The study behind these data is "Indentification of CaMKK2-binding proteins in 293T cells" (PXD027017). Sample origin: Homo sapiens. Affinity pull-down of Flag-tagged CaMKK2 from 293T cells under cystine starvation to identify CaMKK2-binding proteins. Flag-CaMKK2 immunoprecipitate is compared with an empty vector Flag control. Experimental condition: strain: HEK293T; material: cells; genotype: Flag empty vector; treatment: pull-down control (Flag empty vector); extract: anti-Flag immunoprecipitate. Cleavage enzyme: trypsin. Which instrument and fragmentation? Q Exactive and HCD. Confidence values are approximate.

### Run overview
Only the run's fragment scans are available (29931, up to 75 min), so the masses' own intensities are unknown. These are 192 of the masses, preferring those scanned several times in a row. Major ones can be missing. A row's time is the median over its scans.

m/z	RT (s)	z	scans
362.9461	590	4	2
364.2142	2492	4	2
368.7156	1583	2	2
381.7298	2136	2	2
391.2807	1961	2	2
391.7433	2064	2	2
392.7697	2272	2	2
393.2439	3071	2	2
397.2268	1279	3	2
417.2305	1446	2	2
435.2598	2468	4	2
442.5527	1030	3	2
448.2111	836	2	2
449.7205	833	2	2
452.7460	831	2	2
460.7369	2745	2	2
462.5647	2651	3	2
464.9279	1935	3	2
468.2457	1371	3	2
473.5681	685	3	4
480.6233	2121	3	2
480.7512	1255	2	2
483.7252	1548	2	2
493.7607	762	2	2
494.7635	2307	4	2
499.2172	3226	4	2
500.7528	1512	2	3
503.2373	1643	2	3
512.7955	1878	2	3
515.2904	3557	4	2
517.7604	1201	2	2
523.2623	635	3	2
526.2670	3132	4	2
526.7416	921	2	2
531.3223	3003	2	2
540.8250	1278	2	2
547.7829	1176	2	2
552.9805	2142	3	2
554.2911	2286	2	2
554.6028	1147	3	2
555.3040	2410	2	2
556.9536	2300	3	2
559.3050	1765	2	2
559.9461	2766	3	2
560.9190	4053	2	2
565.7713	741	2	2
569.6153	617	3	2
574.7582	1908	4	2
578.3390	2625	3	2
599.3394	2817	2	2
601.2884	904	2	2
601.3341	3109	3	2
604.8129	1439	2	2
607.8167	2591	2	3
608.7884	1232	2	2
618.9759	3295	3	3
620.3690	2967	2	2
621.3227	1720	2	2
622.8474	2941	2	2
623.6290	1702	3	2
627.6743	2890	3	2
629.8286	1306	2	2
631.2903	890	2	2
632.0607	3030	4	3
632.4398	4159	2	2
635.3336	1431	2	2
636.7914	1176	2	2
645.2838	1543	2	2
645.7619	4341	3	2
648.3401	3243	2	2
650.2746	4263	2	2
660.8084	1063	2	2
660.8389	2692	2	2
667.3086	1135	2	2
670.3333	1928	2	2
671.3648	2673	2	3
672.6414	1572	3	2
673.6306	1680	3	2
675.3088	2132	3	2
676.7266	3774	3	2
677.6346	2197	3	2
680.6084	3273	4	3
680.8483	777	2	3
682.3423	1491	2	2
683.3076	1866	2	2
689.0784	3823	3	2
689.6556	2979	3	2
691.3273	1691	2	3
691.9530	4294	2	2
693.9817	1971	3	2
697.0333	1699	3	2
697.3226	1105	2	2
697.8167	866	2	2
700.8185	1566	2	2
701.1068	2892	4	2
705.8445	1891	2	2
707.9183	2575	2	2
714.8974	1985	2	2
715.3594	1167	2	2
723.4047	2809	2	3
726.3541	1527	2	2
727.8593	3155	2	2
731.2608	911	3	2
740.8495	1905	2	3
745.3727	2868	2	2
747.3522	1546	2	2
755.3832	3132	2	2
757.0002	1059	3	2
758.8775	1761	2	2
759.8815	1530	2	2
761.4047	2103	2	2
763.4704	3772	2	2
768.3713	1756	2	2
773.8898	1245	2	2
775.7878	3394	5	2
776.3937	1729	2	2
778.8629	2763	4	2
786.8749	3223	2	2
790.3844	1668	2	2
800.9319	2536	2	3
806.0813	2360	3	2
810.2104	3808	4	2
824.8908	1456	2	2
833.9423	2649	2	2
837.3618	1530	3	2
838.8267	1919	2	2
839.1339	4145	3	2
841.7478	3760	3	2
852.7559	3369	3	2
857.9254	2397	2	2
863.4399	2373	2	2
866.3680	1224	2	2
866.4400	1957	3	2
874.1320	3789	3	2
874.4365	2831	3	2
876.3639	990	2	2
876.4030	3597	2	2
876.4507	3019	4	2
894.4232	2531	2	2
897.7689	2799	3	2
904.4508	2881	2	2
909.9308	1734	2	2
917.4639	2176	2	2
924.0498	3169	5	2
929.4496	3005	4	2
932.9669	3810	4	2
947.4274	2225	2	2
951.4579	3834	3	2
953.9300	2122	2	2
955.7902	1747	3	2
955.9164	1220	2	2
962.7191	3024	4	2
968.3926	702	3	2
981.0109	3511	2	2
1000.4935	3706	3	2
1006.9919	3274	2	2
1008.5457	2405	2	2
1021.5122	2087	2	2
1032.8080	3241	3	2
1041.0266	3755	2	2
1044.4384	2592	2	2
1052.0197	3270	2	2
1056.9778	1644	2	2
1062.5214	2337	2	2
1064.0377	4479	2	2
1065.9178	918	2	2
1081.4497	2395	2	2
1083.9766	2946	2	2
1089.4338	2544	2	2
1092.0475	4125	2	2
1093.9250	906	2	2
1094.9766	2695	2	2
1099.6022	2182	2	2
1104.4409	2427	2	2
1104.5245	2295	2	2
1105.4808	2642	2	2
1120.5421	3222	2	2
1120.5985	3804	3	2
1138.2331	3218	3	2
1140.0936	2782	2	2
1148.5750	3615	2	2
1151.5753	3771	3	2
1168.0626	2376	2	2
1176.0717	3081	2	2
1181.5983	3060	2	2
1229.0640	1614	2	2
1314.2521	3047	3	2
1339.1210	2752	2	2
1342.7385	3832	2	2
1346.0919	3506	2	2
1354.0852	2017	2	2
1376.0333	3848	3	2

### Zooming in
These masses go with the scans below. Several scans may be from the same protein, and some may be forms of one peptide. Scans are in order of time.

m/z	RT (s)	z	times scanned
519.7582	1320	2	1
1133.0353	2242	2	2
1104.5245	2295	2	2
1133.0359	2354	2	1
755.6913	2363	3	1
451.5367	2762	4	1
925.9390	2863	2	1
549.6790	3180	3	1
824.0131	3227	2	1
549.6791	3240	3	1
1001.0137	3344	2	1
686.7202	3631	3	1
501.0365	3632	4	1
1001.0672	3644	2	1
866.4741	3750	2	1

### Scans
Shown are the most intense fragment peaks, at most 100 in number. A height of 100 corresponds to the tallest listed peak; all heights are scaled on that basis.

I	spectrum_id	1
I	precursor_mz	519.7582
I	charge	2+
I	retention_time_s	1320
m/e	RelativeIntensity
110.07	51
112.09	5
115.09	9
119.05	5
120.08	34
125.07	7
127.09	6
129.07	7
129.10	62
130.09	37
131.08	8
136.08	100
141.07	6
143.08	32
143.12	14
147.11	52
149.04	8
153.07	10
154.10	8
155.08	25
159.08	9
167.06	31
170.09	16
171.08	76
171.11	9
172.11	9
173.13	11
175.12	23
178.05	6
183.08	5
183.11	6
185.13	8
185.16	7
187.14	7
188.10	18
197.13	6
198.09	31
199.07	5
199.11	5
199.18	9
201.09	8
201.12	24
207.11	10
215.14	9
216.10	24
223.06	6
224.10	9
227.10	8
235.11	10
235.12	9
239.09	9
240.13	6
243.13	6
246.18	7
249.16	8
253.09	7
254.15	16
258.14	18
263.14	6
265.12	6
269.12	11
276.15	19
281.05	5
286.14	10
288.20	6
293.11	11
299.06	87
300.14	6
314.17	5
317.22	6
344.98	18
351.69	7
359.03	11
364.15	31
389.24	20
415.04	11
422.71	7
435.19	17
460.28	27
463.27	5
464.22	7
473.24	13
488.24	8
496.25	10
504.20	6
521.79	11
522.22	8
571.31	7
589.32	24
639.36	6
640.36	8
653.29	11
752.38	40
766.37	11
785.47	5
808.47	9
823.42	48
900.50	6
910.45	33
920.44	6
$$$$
Best hit: (cam)-ASAYEALEK
Match confidence: 90%
What each peak is:
129.07  b1
129.10  y1-H2O
130.09  y1-NH3
136.08  imm. Y
147.11  y1
188.10  a2
198.09  b2-H2O
216.10  b2
258.14  y2-H2O
269.12  b3-H2O
276.15  y2
314.17  int(EAL)
364.15  int(AYE)
389.24  y3
435.19  int(AYEA)
460.28  y4
571.31  y5-H2O
589.32  y5
752.38  y6
823.42  y7
910.45  y8

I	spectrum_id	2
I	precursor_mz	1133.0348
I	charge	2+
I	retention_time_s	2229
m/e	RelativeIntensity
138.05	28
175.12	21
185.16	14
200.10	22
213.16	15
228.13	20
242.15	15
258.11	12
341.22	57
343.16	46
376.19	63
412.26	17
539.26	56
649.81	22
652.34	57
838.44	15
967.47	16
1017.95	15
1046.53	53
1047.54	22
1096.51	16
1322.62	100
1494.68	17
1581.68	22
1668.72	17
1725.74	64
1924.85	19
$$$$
Best hit: VLQAQGSSD(cam)PEEESVLYSNR
Match confidence: 90%
What each peak is:
175.12  y1
185.16  a2
200.10  int(QA)
213.16  b2
242.15  int(LQ)
341.22  b3
376.19  y3
412.26  b4
539.26  y4
652.34  y5
838.44  y7
967.47  y8
1017.95  y18-H2O^2+
1096.51  y9
1322.62  y11
1494.68  y12
1581.68  y13
1668.72  y14
1725.74  y15
1924.85  y17

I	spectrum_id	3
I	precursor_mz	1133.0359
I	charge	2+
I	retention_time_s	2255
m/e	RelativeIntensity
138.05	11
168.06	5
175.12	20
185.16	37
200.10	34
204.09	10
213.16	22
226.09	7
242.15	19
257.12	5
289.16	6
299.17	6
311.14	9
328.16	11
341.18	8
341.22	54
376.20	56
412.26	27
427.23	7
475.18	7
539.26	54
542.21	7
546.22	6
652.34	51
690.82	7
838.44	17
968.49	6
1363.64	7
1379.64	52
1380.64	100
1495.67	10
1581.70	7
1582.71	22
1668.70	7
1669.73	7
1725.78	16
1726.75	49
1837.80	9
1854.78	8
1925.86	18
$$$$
Best hit: VLQAQGSSDPE(cam)EESVLYSNR
Match confidence: 25%
Other candidates: VLQAQGSSDPEE(cam)ESVLYSNR (25%); VLQAQGSSDPEEE(cam)SVLYSNR (25%); none of these (25%)
What each peak is (first sequence):
175.12  y1
185.16  a2
200.10  int(QA)
213.16  b2
242.15  int(LQ)
257.12  int(AQG)
289.16  y2
328.16  int(QAQ)
341.22  b3
376.20  y3
412.26  b4
539.26  y4
542.21  int(PE(cam)EE)
652.34  y5
838.44  y7
1379.64  y11
1581.70  y13
1725.78  y15

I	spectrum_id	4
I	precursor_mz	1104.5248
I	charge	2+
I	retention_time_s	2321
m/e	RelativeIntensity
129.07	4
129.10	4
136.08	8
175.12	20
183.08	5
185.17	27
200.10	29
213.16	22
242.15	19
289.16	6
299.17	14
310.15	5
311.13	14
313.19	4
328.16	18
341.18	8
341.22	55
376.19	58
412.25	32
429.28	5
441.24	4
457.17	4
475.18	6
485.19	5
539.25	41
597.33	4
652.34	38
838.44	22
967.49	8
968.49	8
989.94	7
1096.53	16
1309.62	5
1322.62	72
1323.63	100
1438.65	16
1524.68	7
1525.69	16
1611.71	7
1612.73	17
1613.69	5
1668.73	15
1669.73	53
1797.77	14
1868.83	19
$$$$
Compared with scan 2, this peptide measures about 57.02 Da lighter. The peaks in common include that scan's y1, y3, y4, y5, y7, y8, y9 and y11. Moved by the same mass: that scan's y13 to 1524.68, y14 to 1611.71, y15 to 1668.73.
Best hit: VLQAQGSSDPEEESVLYSNR
Match confidence: 99%
What each peak is:
136.08  imm. Y
175.12  y1
185.17  a2
200.10  int(QA)
213.16  b2
242.15  int(LQ)
289.16  y2
313.19  int(LQA)
328.16  int(QAQ)
341.22  b3
376.19  y3
412.25  b4
441.24  int(LQAQ)
485.19  int(PEEE)
539.25  y4
597.33  b6
652.34  y5
838.44  y7
967.49  y8
968.49  y8 isotope
989.94  y18-NH3^2+
1096.53  y9
1322.62  y11
1323.63  y11 isotope
1524.68  y13
1611.71  y14
1668.73  y15

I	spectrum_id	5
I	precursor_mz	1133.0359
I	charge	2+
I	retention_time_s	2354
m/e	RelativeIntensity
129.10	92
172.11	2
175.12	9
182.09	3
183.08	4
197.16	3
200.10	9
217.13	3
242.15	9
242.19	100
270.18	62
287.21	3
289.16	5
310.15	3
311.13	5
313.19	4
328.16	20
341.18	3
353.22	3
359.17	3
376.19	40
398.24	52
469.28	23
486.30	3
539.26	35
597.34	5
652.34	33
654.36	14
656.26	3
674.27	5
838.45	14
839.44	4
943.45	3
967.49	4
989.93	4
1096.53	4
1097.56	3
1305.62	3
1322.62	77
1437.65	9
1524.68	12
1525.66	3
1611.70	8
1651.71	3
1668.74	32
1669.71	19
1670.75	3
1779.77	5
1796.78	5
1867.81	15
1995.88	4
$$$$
Same precursor as scan 2, but 2 min later. A modification may sit on another residue here, which would move the fragments between the two sites. Shared peaks include scan 2's y1, y3, y4, y5, y7, y8, y9 and y11.
Best hit: (cam)-VLQAQGSSDPEEESVLYSNR
Match confidence: 70%
Other candidates: none of these (30%)
What each peak is:
129.10  a1
172.11  int(QA-CO)
175.12  y1
200.10  int(QA)
242.15  int(LQ)
242.19  a2
270.18  b2
289.16  y2
313.19  int(LQA)
328.16  int(QAQ)
359.17  y3-NH3
376.19  y3
398.24  b3
469.28  b4
539.26  y4
597.34  b5
652.34  y5
654.36  b6
838.45  y7
943.45  b9
967.49  y8
989.93  y18-NH3^2+
1096.53  y9
1322.62  y11
1437.65  y12
1524.68  y13
1611.70  y14
1651.71  y15-NH3
1668.74  y15
1779.77  y16-NH3
1796.78  y16
1867.81  y17
1995.88  y18

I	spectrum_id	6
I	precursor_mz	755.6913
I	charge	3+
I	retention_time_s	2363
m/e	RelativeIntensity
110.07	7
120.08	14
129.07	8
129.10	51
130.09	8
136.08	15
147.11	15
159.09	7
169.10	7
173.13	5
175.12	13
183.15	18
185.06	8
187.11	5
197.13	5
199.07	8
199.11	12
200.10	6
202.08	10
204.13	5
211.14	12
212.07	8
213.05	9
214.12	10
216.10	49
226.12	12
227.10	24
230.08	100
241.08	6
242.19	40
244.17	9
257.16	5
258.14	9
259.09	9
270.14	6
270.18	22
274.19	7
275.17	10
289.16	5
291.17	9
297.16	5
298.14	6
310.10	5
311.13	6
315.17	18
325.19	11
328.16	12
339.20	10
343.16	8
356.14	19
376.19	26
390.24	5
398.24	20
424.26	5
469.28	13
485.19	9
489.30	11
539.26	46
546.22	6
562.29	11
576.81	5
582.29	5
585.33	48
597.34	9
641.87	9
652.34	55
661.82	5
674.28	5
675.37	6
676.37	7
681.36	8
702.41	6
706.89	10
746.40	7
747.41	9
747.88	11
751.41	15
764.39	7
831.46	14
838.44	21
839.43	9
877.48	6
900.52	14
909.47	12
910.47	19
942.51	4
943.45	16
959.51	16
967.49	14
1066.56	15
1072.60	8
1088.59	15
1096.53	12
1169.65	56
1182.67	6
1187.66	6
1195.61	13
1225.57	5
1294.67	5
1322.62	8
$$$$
The same neutral mass as scan 2, in a different charge state, but 2 min later. A modification may sit on another residue here, which would move the fragments between the two sites. Recurring here: that scan's y1, y3, y4, y5, y7, y8, y9 and y11.
Best hit: (cam)-VLQAQGSSDPEEESVLYSNR
Match confidence: 70%
Other candidates: none of these (30%)
What each peak is:
129.10  a1
136.08  imm. Y
175.12  y1
242.19  a2
270.18  b2
289.16  y2
328.16  int(QAQ)
356.14  int(PEE)
376.19  y3
398.24  b3
469.28  b4
485.19  int(PEEE)
539.26  y4
597.34  b5
652.34  y5
661.82  y11^2+
751.41  y6
838.44  y7
943.45  b9
967.49  y8
1096.53  y9
1225.57  y10
1322.62  y11

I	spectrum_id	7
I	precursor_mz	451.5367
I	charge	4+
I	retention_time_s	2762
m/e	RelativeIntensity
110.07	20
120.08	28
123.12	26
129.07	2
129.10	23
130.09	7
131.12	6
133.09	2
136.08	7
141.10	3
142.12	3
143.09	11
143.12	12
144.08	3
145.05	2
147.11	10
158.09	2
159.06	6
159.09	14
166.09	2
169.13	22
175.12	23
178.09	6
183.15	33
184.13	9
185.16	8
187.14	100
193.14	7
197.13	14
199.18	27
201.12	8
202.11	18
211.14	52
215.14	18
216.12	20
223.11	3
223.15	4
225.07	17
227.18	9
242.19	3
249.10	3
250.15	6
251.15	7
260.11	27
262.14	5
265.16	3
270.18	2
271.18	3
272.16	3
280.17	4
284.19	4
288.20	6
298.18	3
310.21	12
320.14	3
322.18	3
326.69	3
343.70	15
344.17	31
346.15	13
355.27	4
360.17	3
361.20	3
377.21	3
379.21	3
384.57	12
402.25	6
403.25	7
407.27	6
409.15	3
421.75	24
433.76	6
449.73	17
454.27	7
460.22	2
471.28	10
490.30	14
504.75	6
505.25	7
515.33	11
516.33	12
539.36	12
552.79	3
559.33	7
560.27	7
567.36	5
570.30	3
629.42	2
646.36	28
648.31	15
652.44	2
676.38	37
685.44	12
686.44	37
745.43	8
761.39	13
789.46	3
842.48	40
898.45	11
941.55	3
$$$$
Best hit: LKLPSIPLVPVSAQK(cam)R
Match confidence: 70%
Other candidates: none of these (30%)
What each peak is:
158.09  y1-NH3
169.13  b3-H2O^2+
175.12  y1
216.12  y5^3+
242.19  b2
270.18  b5^2+
280.17  y4^2+
355.27  b3
384.57  y10^3+
421.75  y7^2+
471.28  y8^2+
539.36  b5
559.33  y4
646.36  y5
652.44  b6
745.43  y6
842.48  y7
941.55  y8

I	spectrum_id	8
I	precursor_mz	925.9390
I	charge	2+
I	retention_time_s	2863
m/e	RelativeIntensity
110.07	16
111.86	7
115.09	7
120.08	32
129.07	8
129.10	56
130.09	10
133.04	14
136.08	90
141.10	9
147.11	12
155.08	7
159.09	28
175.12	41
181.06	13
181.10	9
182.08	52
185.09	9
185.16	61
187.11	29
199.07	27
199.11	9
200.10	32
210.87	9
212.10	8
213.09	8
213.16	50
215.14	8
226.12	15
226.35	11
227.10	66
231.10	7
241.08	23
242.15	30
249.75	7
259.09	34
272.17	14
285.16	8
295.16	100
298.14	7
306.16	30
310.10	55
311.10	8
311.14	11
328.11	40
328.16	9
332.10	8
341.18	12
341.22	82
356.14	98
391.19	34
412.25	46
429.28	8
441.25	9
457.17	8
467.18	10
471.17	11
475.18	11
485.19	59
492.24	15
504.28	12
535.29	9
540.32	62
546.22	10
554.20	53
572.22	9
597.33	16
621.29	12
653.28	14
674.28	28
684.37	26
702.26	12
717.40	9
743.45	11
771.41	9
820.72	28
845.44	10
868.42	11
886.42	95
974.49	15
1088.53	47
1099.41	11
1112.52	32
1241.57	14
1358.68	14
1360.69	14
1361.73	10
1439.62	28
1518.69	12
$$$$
Against scan 4, the neutral mass is about 357.17 Da lighter. Recurring here: scan 4's b2, b3, b4 and b6. Shifted by that mass: that scan's y4 to 182.08 (y1 here), y5 to 295.16 (y2 here).
Best hit: VLQAQGSSDPEEESVLY
Match confidence: 99%
What each peak is:
136.08  imm. Y
182.08  y1
185.16  a2
213.16  b2
295.16  y2
341.22  b3
356.14  int(PEE)
412.25  b4
441.25  int(LQAQ)
471.17  int(DPEE)
485.19  int(PEEE)
540.32  b5
572.22  int(PEEES)
597.33  b6
684.37  b7
771.41  b8
868.42  b9-H2O
886.42  b9
1112.52  b11
1241.57  b12
1439.62  y13

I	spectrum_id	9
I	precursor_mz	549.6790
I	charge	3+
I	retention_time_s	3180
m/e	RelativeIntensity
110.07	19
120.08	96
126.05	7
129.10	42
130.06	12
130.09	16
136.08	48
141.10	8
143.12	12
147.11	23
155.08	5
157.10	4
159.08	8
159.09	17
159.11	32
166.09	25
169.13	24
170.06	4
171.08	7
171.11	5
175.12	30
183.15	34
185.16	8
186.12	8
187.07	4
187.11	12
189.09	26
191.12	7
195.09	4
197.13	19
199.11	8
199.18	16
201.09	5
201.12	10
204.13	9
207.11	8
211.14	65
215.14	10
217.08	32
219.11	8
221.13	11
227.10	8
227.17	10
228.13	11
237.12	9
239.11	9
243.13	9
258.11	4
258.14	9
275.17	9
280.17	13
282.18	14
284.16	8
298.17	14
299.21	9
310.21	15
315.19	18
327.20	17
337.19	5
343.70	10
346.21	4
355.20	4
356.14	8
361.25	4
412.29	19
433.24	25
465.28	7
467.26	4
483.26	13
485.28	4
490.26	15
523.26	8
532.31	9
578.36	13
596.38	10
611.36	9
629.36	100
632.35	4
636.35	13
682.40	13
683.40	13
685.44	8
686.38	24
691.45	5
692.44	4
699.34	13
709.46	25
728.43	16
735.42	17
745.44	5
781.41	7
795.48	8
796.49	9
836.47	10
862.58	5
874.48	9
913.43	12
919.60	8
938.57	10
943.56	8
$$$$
Best hit: (cam)-LKLPSIPLVPVSAQK
Match confidence: 80%
Other candidates: LK(cam)LPSIPLVPVSAQK (5%)
What each peak is (first sequence):
129.10  y1-H2O
130.09  y1-NH3
141.10  b2-H2O^2+
143.12  a1
147.11  y1
171.11  b1
258.14  y2-NH3
275.17  y2
280.17  int(LPS-H2O)
282.18  b2-NH3
284.16  int(PVS)
298.17  int(LPS)
299.21  b2
310.21  int(PLV)
315.19  y6^2+
346.21  y3
355.20  int(PVSA)
412.29  b3
433.24  y4
483.26  int(PVSAQ)
532.31  y5
578.36  b5-H2O
596.38  b5
611.36  y6-H2O
629.36  y6
691.45  b6-H2O
692.44  b6-NH3
709.46  b6
728.43  y7
919.60  b8
938.57  y9

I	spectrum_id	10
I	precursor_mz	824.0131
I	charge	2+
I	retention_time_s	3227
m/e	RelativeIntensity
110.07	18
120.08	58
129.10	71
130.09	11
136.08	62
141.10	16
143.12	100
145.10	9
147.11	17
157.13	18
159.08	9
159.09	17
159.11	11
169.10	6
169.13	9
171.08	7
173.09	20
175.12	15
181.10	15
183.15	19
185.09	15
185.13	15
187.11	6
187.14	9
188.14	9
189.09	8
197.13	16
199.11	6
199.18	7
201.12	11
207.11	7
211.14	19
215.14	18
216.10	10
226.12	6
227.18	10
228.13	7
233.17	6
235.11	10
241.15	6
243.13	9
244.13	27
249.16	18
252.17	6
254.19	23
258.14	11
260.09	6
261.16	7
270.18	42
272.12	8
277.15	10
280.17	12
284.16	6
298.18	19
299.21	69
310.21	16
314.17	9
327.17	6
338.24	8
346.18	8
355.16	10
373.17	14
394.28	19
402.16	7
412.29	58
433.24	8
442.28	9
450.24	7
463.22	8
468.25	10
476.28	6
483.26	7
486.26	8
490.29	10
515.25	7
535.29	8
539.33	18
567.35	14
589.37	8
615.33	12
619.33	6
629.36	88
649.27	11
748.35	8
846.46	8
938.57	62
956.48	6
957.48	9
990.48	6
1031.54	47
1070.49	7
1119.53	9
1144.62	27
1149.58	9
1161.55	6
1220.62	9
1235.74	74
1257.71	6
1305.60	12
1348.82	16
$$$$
Best hit: (cam)-LKLPSIPLVPVSAQK
Match confidence: 20%
Other candidates: LK(cam)LPSIPLVPVSAQK (20%); none of these (60%)
What each peak is (first sequence):
129.10  y1-H2O
130.09  y1-NH3
143.12  a1
147.11  y1
258.14  y2-NH3
280.17  int(LPS-H2O)
284.16  int(PVS)
298.18  int(LPS)
299.21  b2
310.21  int(PLV)
394.28  b3-H2O
412.29  b3
433.24  y4
483.26  int(PVSAQ)
629.36  y6
938.57  y9
1235.74  y12
1348.82  y13

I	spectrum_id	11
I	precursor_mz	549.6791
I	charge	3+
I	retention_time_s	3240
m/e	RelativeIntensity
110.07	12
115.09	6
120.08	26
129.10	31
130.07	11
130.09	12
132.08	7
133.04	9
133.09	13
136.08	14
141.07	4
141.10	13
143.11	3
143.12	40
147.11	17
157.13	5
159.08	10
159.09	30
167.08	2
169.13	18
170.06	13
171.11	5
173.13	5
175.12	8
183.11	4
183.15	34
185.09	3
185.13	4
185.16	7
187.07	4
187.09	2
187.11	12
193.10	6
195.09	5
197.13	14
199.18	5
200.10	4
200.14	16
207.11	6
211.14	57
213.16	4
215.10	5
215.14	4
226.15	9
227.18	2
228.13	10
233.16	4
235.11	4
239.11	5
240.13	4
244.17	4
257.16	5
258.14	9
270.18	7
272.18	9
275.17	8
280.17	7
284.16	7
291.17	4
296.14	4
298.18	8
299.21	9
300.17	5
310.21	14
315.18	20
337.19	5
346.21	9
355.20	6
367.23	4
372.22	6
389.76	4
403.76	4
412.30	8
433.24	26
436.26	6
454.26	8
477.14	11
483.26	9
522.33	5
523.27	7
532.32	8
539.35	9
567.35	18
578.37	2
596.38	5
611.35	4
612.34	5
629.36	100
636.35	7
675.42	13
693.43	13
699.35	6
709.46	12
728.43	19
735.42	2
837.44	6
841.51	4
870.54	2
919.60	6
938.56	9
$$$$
Best hit: (cam)-LKLPSIPLVPVSAQK
Match confidence: 85%
Other candidates: none of these (15%)
What each peak is:
129.10  y1-H2O
130.09  y1-NH3
141.10  b2-H2O^2+
143.12  a1
147.11  y1
171.11  b1
257.16  y2-H2O
258.14  y2-NH3
275.17  y2
280.17  int(LPS-H2O)
284.16  int(PVS)
298.18  int(LPS)
299.21  b2
310.21  int(PLV)
315.18  y6^2+
346.21  y3
355.20  int(PVSA)
403.76  b7^2+
412.30  b3
433.24  y4
483.26  int(PVSAQ)
578.37  b5-H2O
596.38  b5
611.35  y6-H2O
629.36  y6
709.46  b6
728.43  y7
841.51  y8
919.60  b8
938.56  y9

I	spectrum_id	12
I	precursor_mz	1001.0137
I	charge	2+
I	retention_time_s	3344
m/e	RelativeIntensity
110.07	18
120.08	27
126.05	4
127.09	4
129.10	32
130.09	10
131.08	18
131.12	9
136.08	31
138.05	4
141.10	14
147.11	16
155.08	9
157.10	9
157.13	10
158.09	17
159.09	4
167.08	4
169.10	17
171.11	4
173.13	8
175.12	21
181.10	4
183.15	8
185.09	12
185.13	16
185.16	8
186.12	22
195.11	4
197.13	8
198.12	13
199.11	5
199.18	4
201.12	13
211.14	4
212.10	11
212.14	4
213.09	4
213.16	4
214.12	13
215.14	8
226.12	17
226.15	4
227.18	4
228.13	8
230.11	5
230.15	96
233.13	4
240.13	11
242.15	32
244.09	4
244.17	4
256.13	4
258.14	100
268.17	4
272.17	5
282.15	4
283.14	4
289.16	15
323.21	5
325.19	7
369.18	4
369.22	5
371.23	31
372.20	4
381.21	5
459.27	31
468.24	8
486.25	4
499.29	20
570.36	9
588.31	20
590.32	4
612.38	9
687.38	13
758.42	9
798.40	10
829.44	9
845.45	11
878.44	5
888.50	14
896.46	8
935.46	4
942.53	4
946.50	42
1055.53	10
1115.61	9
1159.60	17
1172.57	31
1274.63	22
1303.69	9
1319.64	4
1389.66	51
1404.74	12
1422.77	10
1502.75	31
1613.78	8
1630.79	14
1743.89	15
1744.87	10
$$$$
Best hit: (cam)-TVLQIDDNVTSAVEGINR
Match confidence: 65%
Other candidates: none of these (35%)
What each peak is:
131.08  a1
158.09  y1-NH3
171.11  int(AV)
173.13  int(VT-CO)
175.12  y1
185.16  int(VL-CO)
186.12  int(NV-CO)
201.12  int(VT)
213.16  int(VL)
214.12  int(NV)
228.13  int(IN)
230.15  a2
240.13  b2-H2O
242.15  int(LQ)
258.14  b2
289.16  y2
371.23  b3
459.27  y4
499.29  b4
588.31  y5
612.38  b5
687.38  y6
758.42  y7
845.45  y8
946.50  y9
1055.53  b9
1159.60  y11
1274.63  y12
1389.66  y13
1502.75  y14
1613.78  y15-NH3
1630.79  y15
1743.89  y16

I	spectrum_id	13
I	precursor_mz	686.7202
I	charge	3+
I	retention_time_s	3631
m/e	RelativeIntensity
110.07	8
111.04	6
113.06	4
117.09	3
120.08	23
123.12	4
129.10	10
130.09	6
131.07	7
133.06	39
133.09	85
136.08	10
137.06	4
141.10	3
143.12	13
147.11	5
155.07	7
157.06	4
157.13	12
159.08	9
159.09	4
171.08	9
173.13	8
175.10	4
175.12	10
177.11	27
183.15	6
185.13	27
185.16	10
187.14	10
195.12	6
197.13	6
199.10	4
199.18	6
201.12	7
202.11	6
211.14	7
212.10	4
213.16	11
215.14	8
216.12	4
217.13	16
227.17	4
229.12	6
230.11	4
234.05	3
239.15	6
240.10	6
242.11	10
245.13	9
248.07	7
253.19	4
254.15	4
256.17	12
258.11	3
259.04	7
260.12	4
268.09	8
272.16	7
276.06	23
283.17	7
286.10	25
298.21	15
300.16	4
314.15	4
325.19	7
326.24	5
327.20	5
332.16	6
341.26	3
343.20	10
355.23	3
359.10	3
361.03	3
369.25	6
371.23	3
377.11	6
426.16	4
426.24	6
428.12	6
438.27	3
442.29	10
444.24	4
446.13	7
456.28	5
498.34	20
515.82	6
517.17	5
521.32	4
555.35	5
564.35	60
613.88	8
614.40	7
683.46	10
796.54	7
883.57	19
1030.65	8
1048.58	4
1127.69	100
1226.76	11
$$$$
Best hit: DC(cam)TSALALVPFSIK(cam)PLLR
Match confidence: 90%
What each peak is:
120.08  imm. F
175.12  y1
242.11  int(TSA-H2O)
248.07  a2
254.15  int(SAL-H2O)
256.17  int(ALA)
260.12  int(TSA)
272.16  int(SAL)
276.06  b2
298.21  int(LAL)
332.16  int(PFS)
343.20  int(SALA)
359.10  b3-H2O
369.25  int(ALAL)
377.11  b3
442.29  y7^2+
446.13  b4-H2O
498.34  y4
515.82  y8^2+
517.17  b5-H2O
555.35  y9-H2O^2+
564.35  y9^2+
613.88  y10^2+
683.46  y5
796.54  y6
883.57  y7
1030.65  y8
1127.69  y9
1226.76  y10

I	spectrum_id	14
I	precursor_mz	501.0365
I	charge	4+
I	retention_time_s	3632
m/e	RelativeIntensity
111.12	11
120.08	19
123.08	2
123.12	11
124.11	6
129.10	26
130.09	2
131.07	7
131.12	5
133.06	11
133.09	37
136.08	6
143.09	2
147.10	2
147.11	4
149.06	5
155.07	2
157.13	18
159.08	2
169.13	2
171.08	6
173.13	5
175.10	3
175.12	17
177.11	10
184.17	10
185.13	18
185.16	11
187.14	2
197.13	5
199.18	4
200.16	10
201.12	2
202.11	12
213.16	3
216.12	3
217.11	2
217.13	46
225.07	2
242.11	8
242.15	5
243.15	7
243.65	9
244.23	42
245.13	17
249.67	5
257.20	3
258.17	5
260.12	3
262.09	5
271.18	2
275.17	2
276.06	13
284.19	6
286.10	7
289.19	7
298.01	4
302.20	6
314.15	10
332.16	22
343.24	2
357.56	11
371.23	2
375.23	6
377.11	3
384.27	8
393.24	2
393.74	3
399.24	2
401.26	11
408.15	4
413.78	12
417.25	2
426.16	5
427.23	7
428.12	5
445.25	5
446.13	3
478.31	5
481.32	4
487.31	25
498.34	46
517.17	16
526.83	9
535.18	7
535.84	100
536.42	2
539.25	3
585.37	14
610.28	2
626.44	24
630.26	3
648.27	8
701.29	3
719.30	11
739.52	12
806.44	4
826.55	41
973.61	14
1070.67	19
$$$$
Compared with scan 13, the neutral mass is about 57.02 Da lighter. Recurring here: that scan's b2, b3, y1 and y4. Moved by the same mass, divided by the ion's charge: scan 13's y5 to 626.44, y6 to 739.52, y7 to 826.55, y7^2+ to 413.78, y8 to 973.61.
Best hit: DC(cam)TSALALVPFSIKPLLR
Match confidence: 99%
What each peak is:
120.08  imm. F
157.13  int(AL-CO)
159.08  int(SA)
169.13  int(VP-CO)
173.13  int(SI-CO)
175.12  y1
185.13  int(AL)
185.16  int(LV-CO)
197.13  int(VP)
201.12  int(SI)
213.16  int(LV)
217.13  int(PF-CO)
242.11  int(TSA-H2O)
245.13  int(PF)
249.67  y4^2+
260.12  int(TSA)
262.09  int(C(cam)T)
271.18  y2-NH3
276.06  b2
314.15  int(PFS-H2O)
332.16  int(PFS)
357.56  y9^3+
377.11  b3
413.78  y7^2+
445.25  int(PFSI)
446.13  b4-H2O
478.31  y8-H2O^2+
487.31  y8^2+
498.34  y4
517.17  b5-H2O
526.83  y9-H2O^2+
535.18  b5
535.84  y9^2+
585.37  y10^2+
626.44  y5
630.26  b6-H2O
648.27  b6
701.29  b7-H2O
719.30  b7
739.52  y6
826.55  y7
973.61  y8
1070.67  y9

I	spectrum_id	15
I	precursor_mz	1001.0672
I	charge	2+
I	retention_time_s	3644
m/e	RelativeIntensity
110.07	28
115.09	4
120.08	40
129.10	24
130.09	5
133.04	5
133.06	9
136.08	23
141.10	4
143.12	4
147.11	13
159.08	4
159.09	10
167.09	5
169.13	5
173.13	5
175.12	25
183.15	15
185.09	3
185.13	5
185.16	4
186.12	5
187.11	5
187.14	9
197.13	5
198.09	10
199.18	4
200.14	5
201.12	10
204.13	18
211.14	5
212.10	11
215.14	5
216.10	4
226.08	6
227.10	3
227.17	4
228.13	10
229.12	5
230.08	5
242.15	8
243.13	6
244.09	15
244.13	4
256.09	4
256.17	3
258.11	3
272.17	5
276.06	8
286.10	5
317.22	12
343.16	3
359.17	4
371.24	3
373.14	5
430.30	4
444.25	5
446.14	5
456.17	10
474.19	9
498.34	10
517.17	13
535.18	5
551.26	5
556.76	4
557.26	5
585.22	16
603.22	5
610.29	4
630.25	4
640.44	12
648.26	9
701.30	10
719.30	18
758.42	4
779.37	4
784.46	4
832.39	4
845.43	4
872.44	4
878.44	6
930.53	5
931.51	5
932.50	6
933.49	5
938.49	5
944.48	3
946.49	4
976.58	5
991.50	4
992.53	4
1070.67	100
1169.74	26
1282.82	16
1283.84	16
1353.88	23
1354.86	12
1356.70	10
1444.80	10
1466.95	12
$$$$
Same neutral mass as scan 14, in a different charge state and at about the same time. The peaks in common include scan 14's b2, b5, b6, b7, y1, y4 and y9.
Best hit: DC(cam)TSALALVPFSIKPLLR
Match confidence: 90%
What each peak is:
120.08  imm. F
133.04  imm. C(cam)
175.12  y1
256.17  int(ALA)
276.06  b2
446.14  b4-H2O
498.34  y4
517.17  b5-H2O
535.18  b5
630.25  b6-H2O
648.26  b6
701.30  b7-H2O
719.30  b7
832.39  b8
1070.67  y9
1169.74  y10
1282.82  y11
1466.95  y13

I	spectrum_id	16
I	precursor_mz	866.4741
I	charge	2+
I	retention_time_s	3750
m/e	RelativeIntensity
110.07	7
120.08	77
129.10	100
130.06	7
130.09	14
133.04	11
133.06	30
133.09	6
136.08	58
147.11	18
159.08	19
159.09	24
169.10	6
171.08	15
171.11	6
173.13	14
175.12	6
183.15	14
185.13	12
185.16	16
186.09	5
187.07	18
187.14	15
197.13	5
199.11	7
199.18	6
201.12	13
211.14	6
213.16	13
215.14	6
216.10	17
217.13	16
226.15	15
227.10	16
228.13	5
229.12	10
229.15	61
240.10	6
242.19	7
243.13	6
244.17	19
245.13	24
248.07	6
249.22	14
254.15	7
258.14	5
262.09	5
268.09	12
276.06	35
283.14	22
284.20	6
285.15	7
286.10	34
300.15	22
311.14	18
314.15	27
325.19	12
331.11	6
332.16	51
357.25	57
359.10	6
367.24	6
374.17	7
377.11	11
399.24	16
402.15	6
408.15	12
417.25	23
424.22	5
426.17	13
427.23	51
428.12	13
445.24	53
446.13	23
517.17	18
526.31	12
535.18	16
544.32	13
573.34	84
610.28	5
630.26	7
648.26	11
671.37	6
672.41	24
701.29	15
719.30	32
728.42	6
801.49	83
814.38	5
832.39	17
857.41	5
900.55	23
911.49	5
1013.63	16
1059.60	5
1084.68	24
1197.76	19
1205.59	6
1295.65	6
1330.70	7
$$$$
Compared with scan 14, the neutral mass is about 269.18 Da lighter. Shared peaks include scan 14's b2, b3, b5, b6 and b7. Shifted by that mass: scan 14's y4 to 229.15 (y2 here), y5 to 357.25 (y3 here), y9 to 801.49 (y7 here).
Best hit: DC(cam)TSALALVPFSIKPL
Match confidence: 99%
What each peak is:
120.08  imm. F
133.04  imm. C(cam)
211.14  y2-H2O
229.15  y2
248.07  a2
276.06  b2
284.20  int(ALV)
314.15  int(PFS-H2O)
332.16  int(PFS)
357.25  y3
359.10  b3-H2O
377.11  b3
445.24  int(PFSI)
446.13  b4-H2O
517.17  b5-H2O
535.18  b5
573.34  int(PFSIK)
630.26  b6-H2O
648.26  b6
701.29  b7-H2O
719.30  b7
801.49  y7
814.38  b8-H2O
832.39  b8
900.55  y8
1013.63  y9
1084.68  y10
1197.76  y11

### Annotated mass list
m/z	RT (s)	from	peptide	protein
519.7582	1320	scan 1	(cam)-ASAYEALEK	TOMM34
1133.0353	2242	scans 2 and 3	VLQAQGSSD(cam)PEEESVLYSNR	TOMM34
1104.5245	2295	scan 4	VLQAQGSSDPEEESVLYSNR	TOMM34
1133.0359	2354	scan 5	(cam)-VLQAQGSSDPEEESVLYSNR (uncertain)	TOMM34, if the peptide is right
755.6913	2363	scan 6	(cam)-VLQAQGSSDPEEESVLYSNR (uncertain)	TOMM34, if the peptide is right
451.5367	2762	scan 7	LKLPSIPLVPVSAQK(cam)R (uncertain)	TOMM34, if the peptide is right
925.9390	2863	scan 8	VLQAQGSSDPEEESVLY	TOMM34
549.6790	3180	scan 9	(cam)-LKLPSIPLVPVSAQK (site uncertain)	TOMM34
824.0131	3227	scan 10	(cam)-LKLPSIPLVPVSAQK (only a guess)	TOMM34, if the peptide is right
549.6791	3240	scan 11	(cam)-LKLPSIPLVPVSAQK	TOMM34
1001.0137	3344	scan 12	(cam)-TVLQIDDNVTSAVEGINR (uncertain)	TOMM34, if the peptide is right
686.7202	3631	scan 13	DC(cam)TSALALVPFSIK(cam)PLLR	TOMM34
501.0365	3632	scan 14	DC(cam)TSALALVPFSIKPLLR	TOMM34
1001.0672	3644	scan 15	DC(cam)TSALALVPFSIKPLLR	TOMM34
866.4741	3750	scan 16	DC(cam)TSALALVPFSIKPL	TOMM34

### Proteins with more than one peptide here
- Scans 1, 2, 4, 8, 9, 11, 13, 14, 15 and 16: 6 peptides of Mitochondrial import receptor subunit TOM34 (TOMM34, Q15785). These scans cover residues 38-57, 73-90, 92-100 and 142-156 of its 309 residues. Scans 3, 5, 6, 7, 10 and 12 may belong here too.